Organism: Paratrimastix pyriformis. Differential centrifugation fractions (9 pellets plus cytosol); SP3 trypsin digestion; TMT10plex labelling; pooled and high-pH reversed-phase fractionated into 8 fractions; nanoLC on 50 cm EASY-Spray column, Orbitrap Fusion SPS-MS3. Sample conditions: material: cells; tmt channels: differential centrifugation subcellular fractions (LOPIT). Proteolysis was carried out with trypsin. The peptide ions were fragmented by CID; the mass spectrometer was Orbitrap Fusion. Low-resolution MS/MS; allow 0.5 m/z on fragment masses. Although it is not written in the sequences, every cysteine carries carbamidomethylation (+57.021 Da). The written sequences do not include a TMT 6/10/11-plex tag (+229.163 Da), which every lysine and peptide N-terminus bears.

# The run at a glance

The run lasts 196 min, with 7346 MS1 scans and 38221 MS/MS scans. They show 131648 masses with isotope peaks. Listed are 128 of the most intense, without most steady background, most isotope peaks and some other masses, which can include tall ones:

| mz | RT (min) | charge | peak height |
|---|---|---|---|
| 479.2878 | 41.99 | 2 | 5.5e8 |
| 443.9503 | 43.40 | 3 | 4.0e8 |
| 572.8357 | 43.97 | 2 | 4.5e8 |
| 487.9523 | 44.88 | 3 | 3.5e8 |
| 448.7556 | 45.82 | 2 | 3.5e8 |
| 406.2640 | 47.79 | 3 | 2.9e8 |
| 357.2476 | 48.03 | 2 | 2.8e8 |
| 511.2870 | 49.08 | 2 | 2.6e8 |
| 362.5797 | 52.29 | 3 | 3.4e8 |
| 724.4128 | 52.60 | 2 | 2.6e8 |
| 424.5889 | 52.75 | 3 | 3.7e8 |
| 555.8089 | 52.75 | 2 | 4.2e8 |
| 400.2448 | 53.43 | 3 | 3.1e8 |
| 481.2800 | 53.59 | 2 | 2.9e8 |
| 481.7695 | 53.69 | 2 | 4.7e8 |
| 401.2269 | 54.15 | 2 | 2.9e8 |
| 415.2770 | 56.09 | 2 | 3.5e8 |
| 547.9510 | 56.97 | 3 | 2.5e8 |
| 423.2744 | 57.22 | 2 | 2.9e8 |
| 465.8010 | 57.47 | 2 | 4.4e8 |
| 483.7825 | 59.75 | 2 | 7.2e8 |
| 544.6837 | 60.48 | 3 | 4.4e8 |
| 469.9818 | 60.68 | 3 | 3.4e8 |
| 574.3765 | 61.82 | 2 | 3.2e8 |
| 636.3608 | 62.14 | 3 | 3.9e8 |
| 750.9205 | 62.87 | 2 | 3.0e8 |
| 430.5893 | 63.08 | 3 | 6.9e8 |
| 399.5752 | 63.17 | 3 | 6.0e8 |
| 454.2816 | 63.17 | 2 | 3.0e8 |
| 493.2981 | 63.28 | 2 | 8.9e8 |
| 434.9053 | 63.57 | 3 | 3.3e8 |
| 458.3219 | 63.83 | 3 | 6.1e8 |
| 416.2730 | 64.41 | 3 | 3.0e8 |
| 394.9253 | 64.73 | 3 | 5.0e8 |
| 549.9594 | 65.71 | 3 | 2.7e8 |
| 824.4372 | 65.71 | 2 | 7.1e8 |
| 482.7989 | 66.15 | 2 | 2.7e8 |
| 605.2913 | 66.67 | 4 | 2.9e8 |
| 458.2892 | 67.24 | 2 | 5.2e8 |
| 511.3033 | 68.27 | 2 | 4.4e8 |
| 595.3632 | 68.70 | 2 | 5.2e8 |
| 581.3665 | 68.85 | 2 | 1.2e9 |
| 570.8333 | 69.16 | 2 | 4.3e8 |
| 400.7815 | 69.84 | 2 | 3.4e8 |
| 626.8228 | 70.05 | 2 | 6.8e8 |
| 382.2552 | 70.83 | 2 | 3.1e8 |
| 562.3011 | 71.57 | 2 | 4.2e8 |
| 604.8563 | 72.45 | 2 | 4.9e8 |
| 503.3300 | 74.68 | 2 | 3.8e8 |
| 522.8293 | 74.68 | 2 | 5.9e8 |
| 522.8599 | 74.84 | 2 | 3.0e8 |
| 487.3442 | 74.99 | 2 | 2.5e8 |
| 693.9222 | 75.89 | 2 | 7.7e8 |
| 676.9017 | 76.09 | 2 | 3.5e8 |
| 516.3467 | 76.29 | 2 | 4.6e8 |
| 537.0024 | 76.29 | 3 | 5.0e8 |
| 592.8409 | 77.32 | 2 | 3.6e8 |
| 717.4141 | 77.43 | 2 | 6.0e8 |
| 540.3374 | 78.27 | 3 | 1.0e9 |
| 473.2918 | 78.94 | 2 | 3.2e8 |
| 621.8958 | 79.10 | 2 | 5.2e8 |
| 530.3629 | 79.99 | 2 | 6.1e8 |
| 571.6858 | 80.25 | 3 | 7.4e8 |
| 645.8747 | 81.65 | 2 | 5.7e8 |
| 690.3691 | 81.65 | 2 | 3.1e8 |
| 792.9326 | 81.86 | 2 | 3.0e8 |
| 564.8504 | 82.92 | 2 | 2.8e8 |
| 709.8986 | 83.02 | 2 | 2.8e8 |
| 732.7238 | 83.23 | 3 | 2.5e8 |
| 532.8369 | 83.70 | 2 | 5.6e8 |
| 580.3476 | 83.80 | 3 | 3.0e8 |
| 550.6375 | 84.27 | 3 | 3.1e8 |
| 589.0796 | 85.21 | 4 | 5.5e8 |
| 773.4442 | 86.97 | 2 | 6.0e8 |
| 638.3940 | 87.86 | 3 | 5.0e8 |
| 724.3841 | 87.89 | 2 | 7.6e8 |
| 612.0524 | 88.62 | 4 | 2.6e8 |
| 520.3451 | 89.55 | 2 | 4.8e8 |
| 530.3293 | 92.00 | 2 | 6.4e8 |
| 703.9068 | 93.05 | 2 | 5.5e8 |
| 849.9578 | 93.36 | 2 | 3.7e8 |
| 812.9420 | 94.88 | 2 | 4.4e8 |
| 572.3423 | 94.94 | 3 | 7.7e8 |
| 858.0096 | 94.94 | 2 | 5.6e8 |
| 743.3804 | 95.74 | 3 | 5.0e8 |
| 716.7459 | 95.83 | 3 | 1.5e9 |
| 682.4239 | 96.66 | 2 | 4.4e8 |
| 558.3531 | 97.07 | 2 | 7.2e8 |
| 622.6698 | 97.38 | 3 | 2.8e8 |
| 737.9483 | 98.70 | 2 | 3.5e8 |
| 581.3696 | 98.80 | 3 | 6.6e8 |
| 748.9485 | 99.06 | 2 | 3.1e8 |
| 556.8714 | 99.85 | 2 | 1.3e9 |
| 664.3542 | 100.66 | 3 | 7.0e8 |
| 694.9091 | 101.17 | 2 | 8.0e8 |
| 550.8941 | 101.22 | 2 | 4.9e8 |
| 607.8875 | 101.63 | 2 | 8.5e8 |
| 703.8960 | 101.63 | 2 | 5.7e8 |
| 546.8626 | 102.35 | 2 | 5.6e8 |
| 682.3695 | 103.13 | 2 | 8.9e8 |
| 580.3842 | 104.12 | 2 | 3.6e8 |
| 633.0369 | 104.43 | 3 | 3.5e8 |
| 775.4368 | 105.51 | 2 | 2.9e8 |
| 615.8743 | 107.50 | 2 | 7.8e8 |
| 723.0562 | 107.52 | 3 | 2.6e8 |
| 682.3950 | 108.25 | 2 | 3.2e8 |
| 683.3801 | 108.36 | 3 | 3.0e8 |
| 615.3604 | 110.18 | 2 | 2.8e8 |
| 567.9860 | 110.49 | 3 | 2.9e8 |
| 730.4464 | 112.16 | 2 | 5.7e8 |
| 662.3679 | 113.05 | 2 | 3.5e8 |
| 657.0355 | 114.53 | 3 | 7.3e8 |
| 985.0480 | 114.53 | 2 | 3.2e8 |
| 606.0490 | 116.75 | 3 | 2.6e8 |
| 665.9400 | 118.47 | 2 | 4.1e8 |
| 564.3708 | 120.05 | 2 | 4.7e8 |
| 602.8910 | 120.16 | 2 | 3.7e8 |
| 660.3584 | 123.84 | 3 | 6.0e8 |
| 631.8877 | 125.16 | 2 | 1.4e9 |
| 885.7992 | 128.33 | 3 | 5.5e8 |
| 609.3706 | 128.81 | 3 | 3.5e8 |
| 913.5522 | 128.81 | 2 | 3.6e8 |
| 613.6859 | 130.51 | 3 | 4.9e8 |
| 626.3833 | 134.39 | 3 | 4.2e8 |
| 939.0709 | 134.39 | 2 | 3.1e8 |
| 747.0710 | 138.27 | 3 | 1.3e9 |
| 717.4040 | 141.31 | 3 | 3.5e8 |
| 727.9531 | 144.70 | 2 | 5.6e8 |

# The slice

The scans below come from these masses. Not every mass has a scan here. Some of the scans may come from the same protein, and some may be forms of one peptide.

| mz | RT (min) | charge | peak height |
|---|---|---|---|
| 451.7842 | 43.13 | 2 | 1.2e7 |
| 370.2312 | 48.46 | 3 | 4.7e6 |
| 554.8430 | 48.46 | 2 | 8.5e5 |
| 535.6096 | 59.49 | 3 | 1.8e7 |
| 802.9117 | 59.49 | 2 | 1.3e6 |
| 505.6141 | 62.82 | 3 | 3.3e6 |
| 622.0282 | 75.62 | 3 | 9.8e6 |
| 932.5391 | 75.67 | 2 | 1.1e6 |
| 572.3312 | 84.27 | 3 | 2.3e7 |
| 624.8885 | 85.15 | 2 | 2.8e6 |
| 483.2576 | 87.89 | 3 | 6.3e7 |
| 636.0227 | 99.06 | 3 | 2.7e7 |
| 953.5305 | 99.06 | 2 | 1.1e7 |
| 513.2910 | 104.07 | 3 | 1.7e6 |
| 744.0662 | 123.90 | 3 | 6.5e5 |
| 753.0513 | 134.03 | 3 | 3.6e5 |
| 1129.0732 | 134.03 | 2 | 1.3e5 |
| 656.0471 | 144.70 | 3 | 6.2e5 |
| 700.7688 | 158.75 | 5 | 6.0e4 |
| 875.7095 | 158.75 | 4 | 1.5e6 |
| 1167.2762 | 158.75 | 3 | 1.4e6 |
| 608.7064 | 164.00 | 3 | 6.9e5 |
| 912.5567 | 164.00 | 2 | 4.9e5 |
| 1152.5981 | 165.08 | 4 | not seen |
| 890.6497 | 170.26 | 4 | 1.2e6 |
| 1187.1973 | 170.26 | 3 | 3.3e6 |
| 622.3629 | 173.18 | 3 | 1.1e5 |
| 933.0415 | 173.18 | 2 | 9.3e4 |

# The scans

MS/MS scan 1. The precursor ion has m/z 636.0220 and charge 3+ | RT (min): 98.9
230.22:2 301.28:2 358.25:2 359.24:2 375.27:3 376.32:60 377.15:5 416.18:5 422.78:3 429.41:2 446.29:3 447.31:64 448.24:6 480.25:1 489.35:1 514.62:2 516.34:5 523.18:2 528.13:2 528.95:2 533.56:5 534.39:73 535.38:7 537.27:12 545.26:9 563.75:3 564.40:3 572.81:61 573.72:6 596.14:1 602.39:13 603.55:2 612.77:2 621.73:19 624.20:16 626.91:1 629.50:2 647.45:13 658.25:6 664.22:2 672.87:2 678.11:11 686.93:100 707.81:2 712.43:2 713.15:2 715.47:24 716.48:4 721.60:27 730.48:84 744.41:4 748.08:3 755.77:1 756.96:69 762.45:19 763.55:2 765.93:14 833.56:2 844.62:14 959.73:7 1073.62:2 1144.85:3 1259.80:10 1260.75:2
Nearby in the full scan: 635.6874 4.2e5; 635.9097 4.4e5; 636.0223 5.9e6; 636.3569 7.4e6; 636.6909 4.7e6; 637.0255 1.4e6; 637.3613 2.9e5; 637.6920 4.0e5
Best match: ATSIIEDNADLSAK
Estimated confidence: 0.99
Source protein: Dipeptidyl aminopeptidase B (PAPYR_5203, A0ABQ8UI67)
Fragment ions:
| m/z | ion |
|---|---|
| 376.32 | y1 |
| 447.31 | y2 |
| 534.39 | y3 |
| 647.45 | y4 |
| 762.45 | y5 |
| 833.56 | y6 |
| 301.28 | b1 |
| 489.35 | b3 |
| 602.39 | b4 |
| 715.47 | b5 |
| 844.62 | b6 |
| 422.78 | b6^2 |
| 1073.62 | b8 |
| 537.27 | b8^2 |
| 572.81 | b9^2 |
| 1259.80 | b10 |
| 686.93 | b11^2 |
| 730.48 | b12^2 |
| 765.93 | b13^2 |
| 359.24 | y1-NH3 |
| 429.41 | y2-H2O |
| 516.34 | y3-H2O |
| 629.50 | y4-H2O |
| 563.75 | b9-H2O^2 |
| 678.11 | b11-H2O^2 |
| 721.60 | b12-H2O^2 |
| 756.96 | b13-H2O^2 |
| 621.73 | b10-H2O^2 or b10-NH3^2 |
| 377.15 | y1 isotope |
| 448.24 | y2 isotope |
| 535.38 | y3 isotope |
| 603.55 | b4 isotope |
| 716.48 | b5 isotope |
| 763.55 | y5 isotope |
| 1260.75 | b10 isotope |

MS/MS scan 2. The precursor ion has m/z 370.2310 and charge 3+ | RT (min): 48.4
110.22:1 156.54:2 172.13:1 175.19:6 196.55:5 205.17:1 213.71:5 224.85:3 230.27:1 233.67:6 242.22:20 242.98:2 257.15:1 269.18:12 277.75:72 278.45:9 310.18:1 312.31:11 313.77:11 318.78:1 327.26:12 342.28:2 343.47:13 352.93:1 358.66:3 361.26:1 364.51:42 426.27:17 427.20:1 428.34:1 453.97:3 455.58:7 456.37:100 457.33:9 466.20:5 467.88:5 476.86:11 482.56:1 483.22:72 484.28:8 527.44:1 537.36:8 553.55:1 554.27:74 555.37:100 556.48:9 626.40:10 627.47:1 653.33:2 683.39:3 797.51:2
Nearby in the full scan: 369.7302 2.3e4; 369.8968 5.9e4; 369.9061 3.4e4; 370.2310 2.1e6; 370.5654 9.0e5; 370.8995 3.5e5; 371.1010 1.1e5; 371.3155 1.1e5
Best match: LLVAGNHR
Estimated confidence: 0.99
Source protein: Uncharacterized protein (PAPYR_3497, A0ABQ8UMQ0)
Fragment ions:
| m/z | ion |
|---|---|
| 175.19 | y1 |
| 312.31 | y2 |
| 156.54 | y2^2 |
| 426.27 | y3 |
| 213.71 | y3^2 |
| 483.22 | y4 |
| 242.22 | y4^2 |
| 554.27 | y5 |
| 277.75 | y5^2 |
| 653.33 | y6 |
| 327.26 | y6^2 |
| 456.37 | b2 |
| 555.37 | b3 |
| 278.45 | b3^2 |
| 626.40 | b4 |
| 313.77 | b4^2 |
| 683.39 | b5 |
| 342.28 | b5^2 |
| 797.51 | b6 |
| 467.88 | b7^2 |
| 466.20 | y4-NH3 |
| 537.36 | b3-H2O or y5-NH3 |
| 364.51 | parent-H2O^3 |
| 427.20 | y3 isotope |
| 457.33 | b2 isotope |
| 484.28 | y4 isotope |
| 556.48 | b3 isotope |
| 627.47 | b4 isotope |

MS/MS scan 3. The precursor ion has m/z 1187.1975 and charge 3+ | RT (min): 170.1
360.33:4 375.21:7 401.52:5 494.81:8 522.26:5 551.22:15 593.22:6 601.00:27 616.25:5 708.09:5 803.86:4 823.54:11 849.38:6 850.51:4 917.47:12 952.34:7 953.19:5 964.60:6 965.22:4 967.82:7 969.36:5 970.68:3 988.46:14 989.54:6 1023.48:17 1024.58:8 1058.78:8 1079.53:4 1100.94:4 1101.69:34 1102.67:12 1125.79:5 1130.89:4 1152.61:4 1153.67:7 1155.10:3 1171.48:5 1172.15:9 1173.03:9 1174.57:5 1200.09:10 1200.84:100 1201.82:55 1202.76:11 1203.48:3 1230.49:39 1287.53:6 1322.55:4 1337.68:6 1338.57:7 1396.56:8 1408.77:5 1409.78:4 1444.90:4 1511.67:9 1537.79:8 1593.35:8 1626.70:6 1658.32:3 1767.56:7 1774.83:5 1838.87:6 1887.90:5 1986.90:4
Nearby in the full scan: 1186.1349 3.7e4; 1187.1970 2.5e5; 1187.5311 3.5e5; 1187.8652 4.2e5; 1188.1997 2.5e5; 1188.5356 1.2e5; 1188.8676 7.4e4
Best match: GSLEDADALVPFDLNFDDDEEAEDDAFEAR
Estimated confidence: 0.99
Source protein: Ribosome assembly protein Noc2 (PAPYR_4195, A0ABQ8UNC4)
Fragment ions:
| m/z | ion |
|---|---|
| 375.21 | y3 |
| 522.26 | y4 |
| 593.22 | y5 |
| 823.54 | y7 |
| 952.34 | y8 |
| 1023.48 | y9 |
| 1152.61 | y10 |
| 1396.56 | y12 |
| 1511.67 | y13 |
| 1626.70 | y14 |
| 1887.90 | y16 |
| 1058.78 | y18^2 |
| 1230.49 | y21^2 |
| 616.25 | b4 |
| 917.47 | b7 |
| 988.46 | b8 |
| 1101.69 | b9 |
| 551.22 | b9^2 |
| 1200.84 | b10 |
| 601.00 | b10^2 |
| 1444.90 | b12 |
| 967.82 | b16^2 |
| 1593.35 | b27^2 |
| 1171.48 | y20-H2O^2 |
| 953.19 | y8 isotope |
| 989.54 | b8 isotope |
| 1024.58 | y9 isotope |
| 1102.67 | b9 isotope |
| 1201.82 | b10 isotope |

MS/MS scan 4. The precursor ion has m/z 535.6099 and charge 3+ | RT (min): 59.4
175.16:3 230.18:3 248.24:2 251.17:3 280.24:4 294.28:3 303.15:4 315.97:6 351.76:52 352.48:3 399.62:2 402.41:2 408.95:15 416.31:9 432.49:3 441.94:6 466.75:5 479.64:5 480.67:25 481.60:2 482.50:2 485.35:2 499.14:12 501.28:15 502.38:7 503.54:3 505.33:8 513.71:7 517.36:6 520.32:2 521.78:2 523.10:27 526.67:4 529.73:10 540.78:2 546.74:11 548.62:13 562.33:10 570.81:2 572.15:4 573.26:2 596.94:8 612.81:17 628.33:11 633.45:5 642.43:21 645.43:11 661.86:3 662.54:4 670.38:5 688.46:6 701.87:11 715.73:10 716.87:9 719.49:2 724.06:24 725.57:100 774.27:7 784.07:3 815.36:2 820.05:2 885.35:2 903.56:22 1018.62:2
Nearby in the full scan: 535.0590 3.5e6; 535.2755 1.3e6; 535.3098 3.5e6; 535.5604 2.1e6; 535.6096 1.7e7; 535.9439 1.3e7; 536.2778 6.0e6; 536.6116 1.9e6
Best match: KDEEYCFR
Estimated confidence: 0.99
Source protein: 60S ribosome subunit biogenesis protein NIP7 homolog (PAPYR_4302, A0ABQ8UL82)
Fragment ions:
| m/z | ion |
|---|---|
| 175.16 | y1 |
| 645.43 | y4 |
| 774.27 | y5 |
| 903.56 | y6 |
| 294.28 | b1^2 |
| 351.76 | b2^2 |
| 416.31 | b3^2 |
| 480.67 | b4^2 |
| 562.33 | b5^2 |
| 642.43 | b6^2 |
| 715.73 | b7^2 |
| 628.33 | y4-NH3 |
| 529.73 | parent-H2O^3 |

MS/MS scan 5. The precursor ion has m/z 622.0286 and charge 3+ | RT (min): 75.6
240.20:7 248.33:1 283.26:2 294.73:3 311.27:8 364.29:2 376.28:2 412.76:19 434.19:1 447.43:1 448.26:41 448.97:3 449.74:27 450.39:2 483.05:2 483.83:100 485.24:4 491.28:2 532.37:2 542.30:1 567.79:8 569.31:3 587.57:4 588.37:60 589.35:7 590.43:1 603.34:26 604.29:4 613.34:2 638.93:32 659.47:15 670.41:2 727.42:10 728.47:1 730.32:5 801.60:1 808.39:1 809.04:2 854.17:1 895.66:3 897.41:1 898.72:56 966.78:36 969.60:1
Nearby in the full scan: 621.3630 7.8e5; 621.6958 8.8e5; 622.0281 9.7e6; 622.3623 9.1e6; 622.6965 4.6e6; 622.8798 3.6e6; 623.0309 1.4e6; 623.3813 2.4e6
Best match: VAAAAGGPAAPAAAPDK
Estimated confidence: 0.99
Source protein: Uncharacterized protein (PAPYR_3497, A0ABQ8UMQ0)
Fragment ions:
| m/z | ion |
|---|---|
| 588.37 | y3 |
| 294.73 | y3^2 |
| 659.47 | y4 |
| 730.32 | y5 |
| 898.72 | y7 |
| 449.74 | y7^2 |
| 969.60 | y8 |
| 485.24 | y8^2 |
| 569.31 | y10^2 |
| 613.34 | b5 |
| 727.42 | b7 |
| 412.76 | b8^2 |
| 895.66 | b9 |
| 448.26 | b9^2 |
| 966.78 | b10 |
| 483.83 | b10^2 |
| 532.37 | b11^2 |
| 567.79 | b12^2 |
| 603.34 | b13^2 |
| 638.93 | b14^2 |
| 589.35 | y3 isotope |
| 728.47 | b7 isotope |

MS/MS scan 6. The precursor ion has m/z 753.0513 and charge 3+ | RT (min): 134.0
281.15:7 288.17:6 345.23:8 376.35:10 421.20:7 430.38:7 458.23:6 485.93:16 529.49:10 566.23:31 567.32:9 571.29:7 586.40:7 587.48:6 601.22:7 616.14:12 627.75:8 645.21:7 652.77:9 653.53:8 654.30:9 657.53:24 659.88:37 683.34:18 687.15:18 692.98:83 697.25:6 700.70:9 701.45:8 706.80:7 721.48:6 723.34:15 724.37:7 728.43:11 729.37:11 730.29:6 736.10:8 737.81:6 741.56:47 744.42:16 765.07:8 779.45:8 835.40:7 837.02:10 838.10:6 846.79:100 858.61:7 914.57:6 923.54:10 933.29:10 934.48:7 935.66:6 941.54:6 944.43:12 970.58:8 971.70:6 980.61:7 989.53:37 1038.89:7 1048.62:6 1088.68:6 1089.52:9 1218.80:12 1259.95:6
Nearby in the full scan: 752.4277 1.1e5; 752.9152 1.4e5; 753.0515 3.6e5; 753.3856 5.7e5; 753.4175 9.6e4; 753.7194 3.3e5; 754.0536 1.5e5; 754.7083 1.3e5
Best match: IVSAQLESQQSQYPGMVY
Estimated confidence: 0.90
Source protein: Uncharacterized protein (PAPYR_3497, A0ABQ8UMQ0)
Fragment ions:
| m/z | ion |
|---|---|
| 281.15 | y2 |
| 566.23 | y5 |
| 729.37 | y6 |
| 944.43 | y8 |
| 728.43 | b5 |
| 970.58 | b7 |
| 485.93 | b7^2 |
| 657.53 | b10^2 |
| 700.70 | b11^2 |
| 765.07 | b12^2 |
| 846.79 | b13^2 |
| 923.54 | b15^2 |
| 914.57 | b15-H2O^2 |
| 529.49 | b3 or b8^2 |
| 567.32 | y5 isotope |
| 730.29 | y6 isotope |
| 971.70 | b7 isotope |

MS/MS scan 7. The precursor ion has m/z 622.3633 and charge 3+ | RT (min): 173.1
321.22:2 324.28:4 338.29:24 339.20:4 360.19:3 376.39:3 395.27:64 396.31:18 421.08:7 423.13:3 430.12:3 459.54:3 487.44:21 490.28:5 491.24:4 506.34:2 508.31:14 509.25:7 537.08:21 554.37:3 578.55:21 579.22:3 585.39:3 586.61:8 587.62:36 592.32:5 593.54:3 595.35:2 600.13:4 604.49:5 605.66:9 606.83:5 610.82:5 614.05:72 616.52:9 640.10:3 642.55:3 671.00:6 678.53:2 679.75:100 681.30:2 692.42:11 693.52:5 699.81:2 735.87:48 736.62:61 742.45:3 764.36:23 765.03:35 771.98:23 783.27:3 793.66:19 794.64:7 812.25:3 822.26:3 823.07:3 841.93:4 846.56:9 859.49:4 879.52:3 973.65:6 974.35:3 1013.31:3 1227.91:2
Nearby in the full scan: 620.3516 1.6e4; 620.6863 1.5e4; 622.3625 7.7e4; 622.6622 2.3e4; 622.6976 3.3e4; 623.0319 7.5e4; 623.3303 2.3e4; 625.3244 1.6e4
Best match: FLPLSADVTALLGYR
Estimated confidence: 0.99
Source protein: Dipeptidyl aminopeptidase B (PAPYR_5203, A0ABQ8UI67)
Fragment ions:
| m/z | ion |
|---|---|
| 338.29 | y2 |
| 395.27 | y3 |
| 508.31 | y4 |
| 692.42 | y6 |
| 793.66 | y7 |
| 640.10 | y12^2 |
| 973.65 | b7 |
| 487.44 | b7^2 |
| 537.08 | b8^2 |
| 679.75 | b11^2 |
| 735.87 | b12^2 |
| 764.36 | b13^2 |
| 321.22 | y2-NH3 |
| 578.55 | b9-H2O^2 |
| 614.05 | b10-H2O^2 |
| 587.62 | b9^2 or b3 |
| 616.52 | parent-H2O^3 |
| 396.31 | y3 isotope |
| 693.52 | y6 isotope |
| 794.64 | y7 isotope |

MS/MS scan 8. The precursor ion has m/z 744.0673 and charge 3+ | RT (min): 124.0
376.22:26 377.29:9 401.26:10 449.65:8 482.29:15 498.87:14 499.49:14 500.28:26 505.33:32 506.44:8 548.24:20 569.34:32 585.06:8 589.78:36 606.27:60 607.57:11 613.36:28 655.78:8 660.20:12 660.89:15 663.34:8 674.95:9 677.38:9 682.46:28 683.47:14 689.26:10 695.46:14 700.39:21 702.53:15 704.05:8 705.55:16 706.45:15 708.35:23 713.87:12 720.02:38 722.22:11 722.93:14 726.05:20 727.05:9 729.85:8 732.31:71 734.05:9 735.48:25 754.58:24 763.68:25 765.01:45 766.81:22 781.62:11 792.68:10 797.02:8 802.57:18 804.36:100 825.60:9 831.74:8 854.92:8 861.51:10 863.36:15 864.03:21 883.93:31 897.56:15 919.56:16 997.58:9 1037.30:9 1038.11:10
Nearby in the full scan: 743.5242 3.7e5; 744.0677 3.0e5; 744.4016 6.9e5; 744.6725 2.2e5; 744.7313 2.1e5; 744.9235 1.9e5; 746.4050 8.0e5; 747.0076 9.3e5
Best match: SPADPAEVVDDLSVTEK
Estimated confidence: 0.90
Source protein: IC97/Casc1 N-terminal domain-containing protein (PAPYR_5285, A0ABQ8ULF9)
Fragment ions:
| m/z | ion |
|---|---|
| 376.22 | y1 |
| 505.33 | y2 |
| 606.27 | y3 |
| 705.55 | y4 |
| 732.31 | y11^2 |
| 897.56 | b7 |
| 498.87 | b8^2 |
| 548.24 | b9^2 |
| 663.34 | b11^2 |
| 720.02 | b12^2 |
| 763.68 | b13^2 |
| 863.36 | b15^2 |
| 377.29 | y1 isotope |
| 506.44 | y2 isotope |

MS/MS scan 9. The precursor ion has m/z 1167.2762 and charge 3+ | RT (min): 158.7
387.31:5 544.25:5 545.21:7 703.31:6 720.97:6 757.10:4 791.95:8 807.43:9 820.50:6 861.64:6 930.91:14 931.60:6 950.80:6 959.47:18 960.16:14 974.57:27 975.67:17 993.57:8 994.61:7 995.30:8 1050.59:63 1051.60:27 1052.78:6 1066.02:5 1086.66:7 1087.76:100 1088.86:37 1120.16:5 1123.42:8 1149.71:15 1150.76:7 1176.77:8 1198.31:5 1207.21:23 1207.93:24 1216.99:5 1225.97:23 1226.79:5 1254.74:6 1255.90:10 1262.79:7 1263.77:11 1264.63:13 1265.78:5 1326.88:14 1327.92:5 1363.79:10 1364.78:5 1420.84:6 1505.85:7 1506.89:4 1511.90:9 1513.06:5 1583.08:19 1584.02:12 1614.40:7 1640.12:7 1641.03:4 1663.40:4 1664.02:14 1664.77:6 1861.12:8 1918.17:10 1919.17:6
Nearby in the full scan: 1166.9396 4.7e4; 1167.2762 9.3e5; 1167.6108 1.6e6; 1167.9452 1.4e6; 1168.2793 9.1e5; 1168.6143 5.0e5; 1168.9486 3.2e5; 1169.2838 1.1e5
Best match: SLSSVTGLLPAAGGAAGPEEGDALVGGEFDSALVR
Estimated confidence: 0.99
Source protein: Uncharacterized protein (PAPYR_3497, A0ABQ8UMQ0)
Fragment ions:
| m/z | ion |
|---|---|
| 387.31 | y3 |
| 807.43 | y7 |
| 993.57 | y9 |
| 1050.59 | y10 |
| 1149.71 | y11 |
| 1262.79 | y12 |
| 1505.85 | y15 |
| 1861.12 | y18 |
| 930.91 | y18^2 |
| 1918.17 | y19 |
| 959.47 | y19^2 |
| 995.30 | y20^2 |
| 1123.42 | y24^2 |
| 1207.21 | y26^2 |
| 1263.77 | y27^2 |
| 703.31 | b5 |
| 861.64 | b7 |
| 974.57 | b8 |
| 1255.90 | b11 |
| 1326.88 | b12 |
| 1511.90 | b15 |
| 1583.08 | b16 |
| 1640.12 | b17 |
| 820.50 | b17^2 |
| 1225.97 | b25^2 |
| 1420.84 | b29^2 |
| 1663.40 | b34^2 |
| 1198.31 | y26-H2O^2 |
| 1087.76 | b9 or y23^2 |
| 975.67 | b8 isotope |
| 1051.60 | y10 isotope |
| 1150.76 | y11 isotope |
| 1327.92 | b12 isotope |
| 1506.89 | y15 isotope |
| 1513.06 | b15 isotope |
| 1584.02 | b16 isotope |
| 1641.03 | b17 isotope |
| 1919.17 | y19 isotope |

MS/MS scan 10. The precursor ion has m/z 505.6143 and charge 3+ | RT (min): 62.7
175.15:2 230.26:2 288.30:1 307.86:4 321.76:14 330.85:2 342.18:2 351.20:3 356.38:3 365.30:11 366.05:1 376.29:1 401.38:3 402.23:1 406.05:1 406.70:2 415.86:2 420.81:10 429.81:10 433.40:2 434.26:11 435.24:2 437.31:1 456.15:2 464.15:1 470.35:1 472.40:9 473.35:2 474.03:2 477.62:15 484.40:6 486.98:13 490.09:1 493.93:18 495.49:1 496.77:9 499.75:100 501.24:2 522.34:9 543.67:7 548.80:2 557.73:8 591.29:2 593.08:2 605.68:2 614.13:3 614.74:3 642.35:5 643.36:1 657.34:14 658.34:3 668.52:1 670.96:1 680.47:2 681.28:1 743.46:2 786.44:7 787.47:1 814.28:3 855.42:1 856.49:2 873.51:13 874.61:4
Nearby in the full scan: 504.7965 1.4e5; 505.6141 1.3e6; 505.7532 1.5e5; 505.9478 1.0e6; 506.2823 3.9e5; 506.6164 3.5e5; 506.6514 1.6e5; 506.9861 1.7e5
Best match: GFAHSENAALLR
Estimated confidence: 0.99
Source protein: Ribosome assembly protein Noc2 (PAPYR_4195, A0ABQ8UNC4)
Fragment ions:
| m/z | ion |
|---|---|
| 175.15 | y1 |
| 401.38 | y3 |
| 472.40 | y4 |
| 657.34 | y6 |
| 786.44 | y7 |
| 873.51 | y8 |
| 434.26 | b2 |
| 642.35 | b4 |
| 321.76 | b4^2 |
| 365.30 | b5^2 |
| 429.81 | b6^2 |
| 486.98 | b7^2 |
| 522.34 | b8^2 |
| 557.73 | b9^2 |
| 496.77 | y9-H2O^2 |
| 420.81 | b6-H2O^2 |
| 499.75 | parent-H2O^3 |
| 402.23 | y3 isotope |
| 435.24 | b2 isotope |
| 473.35 | y4 isotope |
| 643.36 | b4 isotope |
| 658.34 | y6 isotope |
| 787.47 | y7 isotope |
| 874.61 | y8 isotope |

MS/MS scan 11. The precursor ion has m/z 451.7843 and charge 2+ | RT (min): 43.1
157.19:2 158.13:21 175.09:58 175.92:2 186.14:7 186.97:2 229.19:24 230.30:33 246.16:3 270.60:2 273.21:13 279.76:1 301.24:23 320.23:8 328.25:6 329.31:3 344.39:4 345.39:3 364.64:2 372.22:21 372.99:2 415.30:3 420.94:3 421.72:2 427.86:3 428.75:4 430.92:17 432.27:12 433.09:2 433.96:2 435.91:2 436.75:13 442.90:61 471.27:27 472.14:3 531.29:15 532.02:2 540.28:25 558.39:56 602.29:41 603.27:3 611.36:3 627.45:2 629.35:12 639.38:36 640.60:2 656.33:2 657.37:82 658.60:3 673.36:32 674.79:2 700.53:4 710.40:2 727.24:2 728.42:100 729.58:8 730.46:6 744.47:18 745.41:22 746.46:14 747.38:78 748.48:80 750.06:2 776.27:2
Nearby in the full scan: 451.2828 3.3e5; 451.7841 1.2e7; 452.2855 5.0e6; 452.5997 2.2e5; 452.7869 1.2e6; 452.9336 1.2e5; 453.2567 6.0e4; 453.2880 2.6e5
Best match: AAVSVAR
Estimated confidence: 0.99
Source protein: 60S ribosome subunit biogenesis protein NIP7 homolog (PAPYR_4302, A0ABQ8UL82)
Fragment ions:
| m/z | ion |
|---|---|
| 175.09 | y1 |
| 246.16 | y2 |
| 432.27 | y4 |
| 531.29 | y5 |
| 602.29 | y6 |
| 301.24 | b1 |
| 372.22 | b2 |
| 471.27 | b3 |
| 558.39 | b4 |
| 657.37 | b5 |
| 728.42 | b6 |
| 158.13 | y1-NH3 |
| 229.19 | y2-NH3 |
| 328.25 | y3-NH3 |
| 415.30 | y4-NH3 |
| 540.28 | b4-H2O |
| 639.38 | b5-H2O |
| 710.40 | b6-H2O |
| 273.21 | a1 |
| 629.35 | a5 |
| 700.53 | a6 |
| 442.90 | parent-H2O^2 |
| 433.09 | y4 isotope |
| 472.14 | b3 isotope |
| 603.27 | y6 isotope |
| 729.58 | b6 isotope |

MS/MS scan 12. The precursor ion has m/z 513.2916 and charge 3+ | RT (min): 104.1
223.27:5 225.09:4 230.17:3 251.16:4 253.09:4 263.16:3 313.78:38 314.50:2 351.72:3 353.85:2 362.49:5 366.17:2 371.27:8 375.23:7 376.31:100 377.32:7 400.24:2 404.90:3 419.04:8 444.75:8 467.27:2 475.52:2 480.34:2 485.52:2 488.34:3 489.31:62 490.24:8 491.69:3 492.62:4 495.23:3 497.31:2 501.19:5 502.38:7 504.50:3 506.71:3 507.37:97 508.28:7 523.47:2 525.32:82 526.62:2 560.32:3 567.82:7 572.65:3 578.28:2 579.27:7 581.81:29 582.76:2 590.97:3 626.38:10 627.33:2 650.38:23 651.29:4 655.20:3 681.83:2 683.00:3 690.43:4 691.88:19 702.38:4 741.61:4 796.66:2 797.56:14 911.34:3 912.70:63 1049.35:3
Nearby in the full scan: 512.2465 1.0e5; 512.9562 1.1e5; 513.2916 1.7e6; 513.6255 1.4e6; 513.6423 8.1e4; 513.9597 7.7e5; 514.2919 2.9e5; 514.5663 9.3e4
Best match: FMAAFDHIK
Estimated confidence: 0.99
Source protein: Structural maintenance of chromosomes protein 1 (PAPYR_10538, A0ABQ8U5Q9)
Fragment ions:
| m/z | ion |
|---|---|
| 376.31 | y1 |
| 489.31 | y2 |
| 626.38 | y3 |
| 313.78 | y3^2 |
| 741.61 | y4 |
| 371.27 | y4^2 |
| 444.75 | y5^2 |
| 579.27 | b3 |
| 650.38 | b4 |
| 797.56 | b5 |
| 912.70 | b6 |
| 525.32 | b7^2 |
| 581.81 | b8^2 or y8^2 |
| 507.37 | parent-H2O^3 |
| 490.24 | y2 isotope |
| 627.33 | y3 isotope |
| 651.29 | b4 isotope |

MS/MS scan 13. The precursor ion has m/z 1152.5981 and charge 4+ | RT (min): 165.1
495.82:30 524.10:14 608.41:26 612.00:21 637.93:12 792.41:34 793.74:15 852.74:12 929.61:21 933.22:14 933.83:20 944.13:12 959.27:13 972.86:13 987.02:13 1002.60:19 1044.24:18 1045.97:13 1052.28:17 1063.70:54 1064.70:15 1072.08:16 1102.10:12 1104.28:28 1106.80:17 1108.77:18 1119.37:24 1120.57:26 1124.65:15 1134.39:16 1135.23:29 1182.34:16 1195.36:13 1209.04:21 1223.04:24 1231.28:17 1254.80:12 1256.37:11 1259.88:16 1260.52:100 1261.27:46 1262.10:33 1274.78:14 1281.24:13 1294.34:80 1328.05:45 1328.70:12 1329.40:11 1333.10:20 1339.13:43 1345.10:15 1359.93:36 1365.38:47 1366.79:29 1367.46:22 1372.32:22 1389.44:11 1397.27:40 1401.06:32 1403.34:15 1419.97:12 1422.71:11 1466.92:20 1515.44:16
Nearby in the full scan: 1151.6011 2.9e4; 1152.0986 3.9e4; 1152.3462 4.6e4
Best match: not identified

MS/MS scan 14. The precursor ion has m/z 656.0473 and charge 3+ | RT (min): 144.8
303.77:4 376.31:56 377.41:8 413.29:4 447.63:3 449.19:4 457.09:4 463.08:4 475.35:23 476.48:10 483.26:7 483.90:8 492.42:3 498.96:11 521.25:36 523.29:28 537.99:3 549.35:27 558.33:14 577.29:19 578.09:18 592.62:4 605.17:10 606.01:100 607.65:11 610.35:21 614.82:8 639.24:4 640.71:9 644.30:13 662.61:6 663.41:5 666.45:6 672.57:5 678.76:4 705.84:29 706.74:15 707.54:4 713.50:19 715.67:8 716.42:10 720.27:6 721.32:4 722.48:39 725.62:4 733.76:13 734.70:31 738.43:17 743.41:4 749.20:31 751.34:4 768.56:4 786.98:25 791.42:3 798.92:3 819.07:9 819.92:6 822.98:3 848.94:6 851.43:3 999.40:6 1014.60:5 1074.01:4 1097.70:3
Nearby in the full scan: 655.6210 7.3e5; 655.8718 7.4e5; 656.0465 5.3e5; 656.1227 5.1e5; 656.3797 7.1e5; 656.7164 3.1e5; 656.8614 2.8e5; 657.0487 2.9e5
Best match: ADLDLASVTLQSFK
Estimated confidence: 0.99
Source protein: PNPLA domain-containing protein (PAPYR_2543, A0ABQ8UPK4)
Fragment ions:
| m/z | ion |
|---|---|
| 376.31 | y1 |
| 523.29 | y2 |
| 610.35 | y3 |
| 738.43 | y4 |
| 851.43 | y5 |
| 605.17 | y9^2 |
| 644.30 | b4 |
| 1014.60 | b8 |
| 558.33 | b9^2 |
| 614.82 | b10^2 |
| 722.48 | b12^2 |
| 498.96 | b8-H2O^2 |
| 549.35 | b9-H2O^2 |
| 713.50 | b12-H2O^2 |
| 786.98 | b13-H2O^2 |
| 377.41 | y1 isotope |

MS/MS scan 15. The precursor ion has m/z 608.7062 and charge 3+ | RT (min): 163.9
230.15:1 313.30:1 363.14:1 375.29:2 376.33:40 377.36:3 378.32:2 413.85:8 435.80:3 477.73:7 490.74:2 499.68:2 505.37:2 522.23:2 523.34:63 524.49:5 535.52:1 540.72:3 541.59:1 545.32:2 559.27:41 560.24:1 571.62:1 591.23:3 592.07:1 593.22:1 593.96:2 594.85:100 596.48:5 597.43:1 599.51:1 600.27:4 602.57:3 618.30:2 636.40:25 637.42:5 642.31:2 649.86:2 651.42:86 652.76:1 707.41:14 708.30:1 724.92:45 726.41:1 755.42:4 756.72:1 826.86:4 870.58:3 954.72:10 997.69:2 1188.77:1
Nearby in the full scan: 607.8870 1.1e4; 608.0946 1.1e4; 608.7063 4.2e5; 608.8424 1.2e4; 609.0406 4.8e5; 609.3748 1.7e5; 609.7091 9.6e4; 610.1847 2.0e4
Best match: ALDILAQYALFK
Estimated confidence: 0.99
Source protein: 60S ribosome subunit biogenesis protein NIP7 homolog (PAPYR_4302, A0ABQ8UL82)
Fragment ions:
| m/z | ion |
|---|---|
| 376.33 | y1 |
| 523.34 | y2 |
| 636.40 | y3 |
| 707.41 | y4 |
| 870.58 | y5 |
| 435.80 | y5^2 |
| 755.42 | b5 |
| 413.85 | b6^2 |
| 954.72 | b7 |
| 477.73 | b7^2 |
| 559.27 | b8^2 |
| 594.85 | b9^2 |
| 651.42 | b10^2 |
| 724.92 | b11^2 |
| 505.37 | y2-H2O |
| 377.36 | y1 isotope |
| 524.49 | y2 isotope |
| 637.42 | y3 isotope |
| 708.30 | y4 isotope |

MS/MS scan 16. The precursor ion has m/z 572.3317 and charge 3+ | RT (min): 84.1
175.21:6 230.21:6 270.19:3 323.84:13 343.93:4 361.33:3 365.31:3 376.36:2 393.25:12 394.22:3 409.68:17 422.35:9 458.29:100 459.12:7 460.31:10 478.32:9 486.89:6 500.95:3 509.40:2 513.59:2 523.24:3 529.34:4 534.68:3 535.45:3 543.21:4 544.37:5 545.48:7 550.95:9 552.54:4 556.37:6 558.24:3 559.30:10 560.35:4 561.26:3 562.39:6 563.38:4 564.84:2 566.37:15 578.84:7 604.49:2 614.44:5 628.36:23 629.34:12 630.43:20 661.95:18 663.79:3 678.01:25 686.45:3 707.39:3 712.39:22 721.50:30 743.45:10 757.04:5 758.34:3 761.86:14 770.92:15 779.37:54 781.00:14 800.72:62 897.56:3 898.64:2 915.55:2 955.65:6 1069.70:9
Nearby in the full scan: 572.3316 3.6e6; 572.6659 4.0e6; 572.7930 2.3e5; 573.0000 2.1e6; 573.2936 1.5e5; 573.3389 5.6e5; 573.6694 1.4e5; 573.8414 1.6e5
Best match: YPRPGDGLAVVSVR
Estimated confidence: 0.99
Source protein: Dipeptidyl aminopeptidase B (PAPYR_5203, A0ABQ8UI67)
Fragment ions:
| m/z | ion |
|---|---|
| 175.21 | y1 |
| 361.33 | y3 |
| 460.31 | y4 |
| 559.30 | y5 |
| 630.43 | y6 |
| 1069.70 | y11 |
| 409.68 | y12^3 |
| 661.95 | y13^2 |
| 393.25 | b1 |
| 323.84 | b3^2 |
| 578.84 | b9^2 |
| 678.01 | b11^2 |
| 721.50 | b12^2 |
| 770.92 | b13^2 |
| 712.39 | b12-H2O^2 |
| 761.86 | b13-H2O^2 |
| 365.31 | a1 |
| 458.29 | y9^2 or b6^2 |
| 628.36 | b10^2 or b3-H2O |
| 743.45 | b4 or y7 |
| 800.72 | y8 or b5 |
| 566.37 | parent-H2O^3 |
| 394.22 | b1 isotope |
| 560.35 | y5 isotope |

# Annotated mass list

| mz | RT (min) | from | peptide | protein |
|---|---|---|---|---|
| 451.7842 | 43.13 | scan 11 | AAVSVAR | 60S ribosome subunit biogenesis protein NIP7 homolog (A0ABQ8UL82) |
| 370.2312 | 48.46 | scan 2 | LLVAGNHR | Uncharacterized protein (A0ABQ8UMQ0) |
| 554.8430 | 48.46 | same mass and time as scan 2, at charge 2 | LLVAGNHR | Uncharacterized protein (A0ABQ8UMQ0) |
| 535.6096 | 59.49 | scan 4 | KDEEYCFR | 60S ribosome subunit biogenesis protein NIP7 homolog (A0ABQ8UL82) |
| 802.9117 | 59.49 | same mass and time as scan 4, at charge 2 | KDEEYCFR | 60S ribosome subunit biogenesis protein NIP7 homolog (A0ABQ8UL82) |
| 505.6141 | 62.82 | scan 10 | GFAHSENAALLR | Ribosome assembly protein Noc2 (A0ABQ8UNC4) |
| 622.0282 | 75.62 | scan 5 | VAAAAGGPAAPAAAPDK | Uncharacterized protein (A0ABQ8UMQ0) |
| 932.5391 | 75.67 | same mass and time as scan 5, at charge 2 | VAAAAGGPAAPAAAPDK | Uncharacterized protein (A0ABQ8UMQ0) |
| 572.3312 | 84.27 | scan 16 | YPRPGDGLAVVSVR | Dipeptidyl aminopeptidase B (A0ABQ8UI67) |
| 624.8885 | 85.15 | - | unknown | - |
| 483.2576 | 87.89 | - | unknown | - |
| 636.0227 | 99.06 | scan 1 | ATSIIEDNADLSAK | Dipeptidyl aminopeptidase B (A0ABQ8UI67) |
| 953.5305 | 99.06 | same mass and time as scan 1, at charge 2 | ATSIIEDNADLSAK | Dipeptidyl aminopeptidase B (A0ABQ8UI67) |
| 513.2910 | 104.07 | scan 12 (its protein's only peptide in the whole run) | FMAAFDHIK | Structural maintenance of chromosomes protein 1 (A0ABQ8U5Q9) (rests on one peptide) |
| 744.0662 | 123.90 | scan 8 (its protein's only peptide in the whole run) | SPADPAEVVDDLSVTEK | IC97/Casc1 N-terminal domain-containing protein (A0ABQ8ULF9) (rests on one peptide) |
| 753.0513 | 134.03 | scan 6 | IVSAQLESQQSQYPGMVY | Uncharacterized protein (A0ABQ8UMQ0) |
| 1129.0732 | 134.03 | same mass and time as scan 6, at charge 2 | IVSAQLESQQSQYPGMVY | Uncharacterized protein (A0ABQ8UMQ0) |
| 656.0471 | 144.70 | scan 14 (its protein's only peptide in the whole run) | ADLDLASVTLQSFK | PNPLA domain-containing protein (A0ABQ8UPK4) (rests on one peptide) |
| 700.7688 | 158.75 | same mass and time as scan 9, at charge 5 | SLSSVTGLLPAAGGAAGPEEGDALVGGEFDSALVR | Uncharacterized protein (A0ABQ8UMQ0) |
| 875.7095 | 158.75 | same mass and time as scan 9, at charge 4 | SLSSVTGLLPAAGGAAGPEEGDALVGGEFDSALVR | Uncharacterized protein (A0ABQ8UMQ0) |
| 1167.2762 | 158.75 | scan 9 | SLSSVTGLLPAAGGAAGPEEGDALVGGEFDSALVR | Uncharacterized protein (A0ABQ8UMQ0) |
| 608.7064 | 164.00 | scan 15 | ALDILAQYALFK | 60S ribosome subunit biogenesis protein NIP7 homolog (A0ABQ8UL82) |
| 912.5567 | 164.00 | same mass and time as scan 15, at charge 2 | ALDILAQYALFK | 60S ribosome subunit biogenesis protein NIP7 homolog (A0ABQ8UL82) |
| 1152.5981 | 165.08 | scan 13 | unknown | - |
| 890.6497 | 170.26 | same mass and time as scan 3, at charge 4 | GSLEDADALVPFDLNFDDDEEAEDDAFEAR | Ribosome assembly protein Noc2 (A0ABQ8UNC4) |
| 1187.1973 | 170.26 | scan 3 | GSLEDADALVPFDLNFDDDEEAEDDAFEAR | Ribosome assembly protein Noc2 (A0ABQ8UNC4) |
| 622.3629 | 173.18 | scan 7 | FLPLSADVTALLGYR | Dipeptidyl aminopeptidase B (A0ABQ8UI67) |
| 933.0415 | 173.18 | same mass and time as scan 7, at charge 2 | FLPLSADVTALLGYR | Dipeptidyl aminopeptidase B (A0ABQ8UI67) |

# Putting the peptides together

- Scans 1, 7 and 16: 3 peptides of Dipeptidyl aminopeptidase B (PAPYR_5203, A0ABQ8UI67). These scans cover residues 301-314, 426-440 and 518-531 of its 817 residues.
- Scans 2, 5, 6 and 9: 4 peptides of Uncharacterized protein (PAPYR_3497, A0ABQ8UMQ0). These scans cover residues 185-192, 396-412, 480-497 and 582-616 of its 626 residues.
- Scans 3 and 10: 2 peptides of Ribosome assembly protein Noc2 (PAPYR_4195, A0ABQ8UNC4). These scans cover residues 747-776 and 896-907 of its 1037 residues.
- Scans 4, 11 and 15: 3 peptides of 60S ribosome subunit biogenesis protein NIP7 homolog (PAPYR_4302, A0ABQ8UL82). These scans cover residues 31-38, 54-60 and 85-96 of its 180 residues.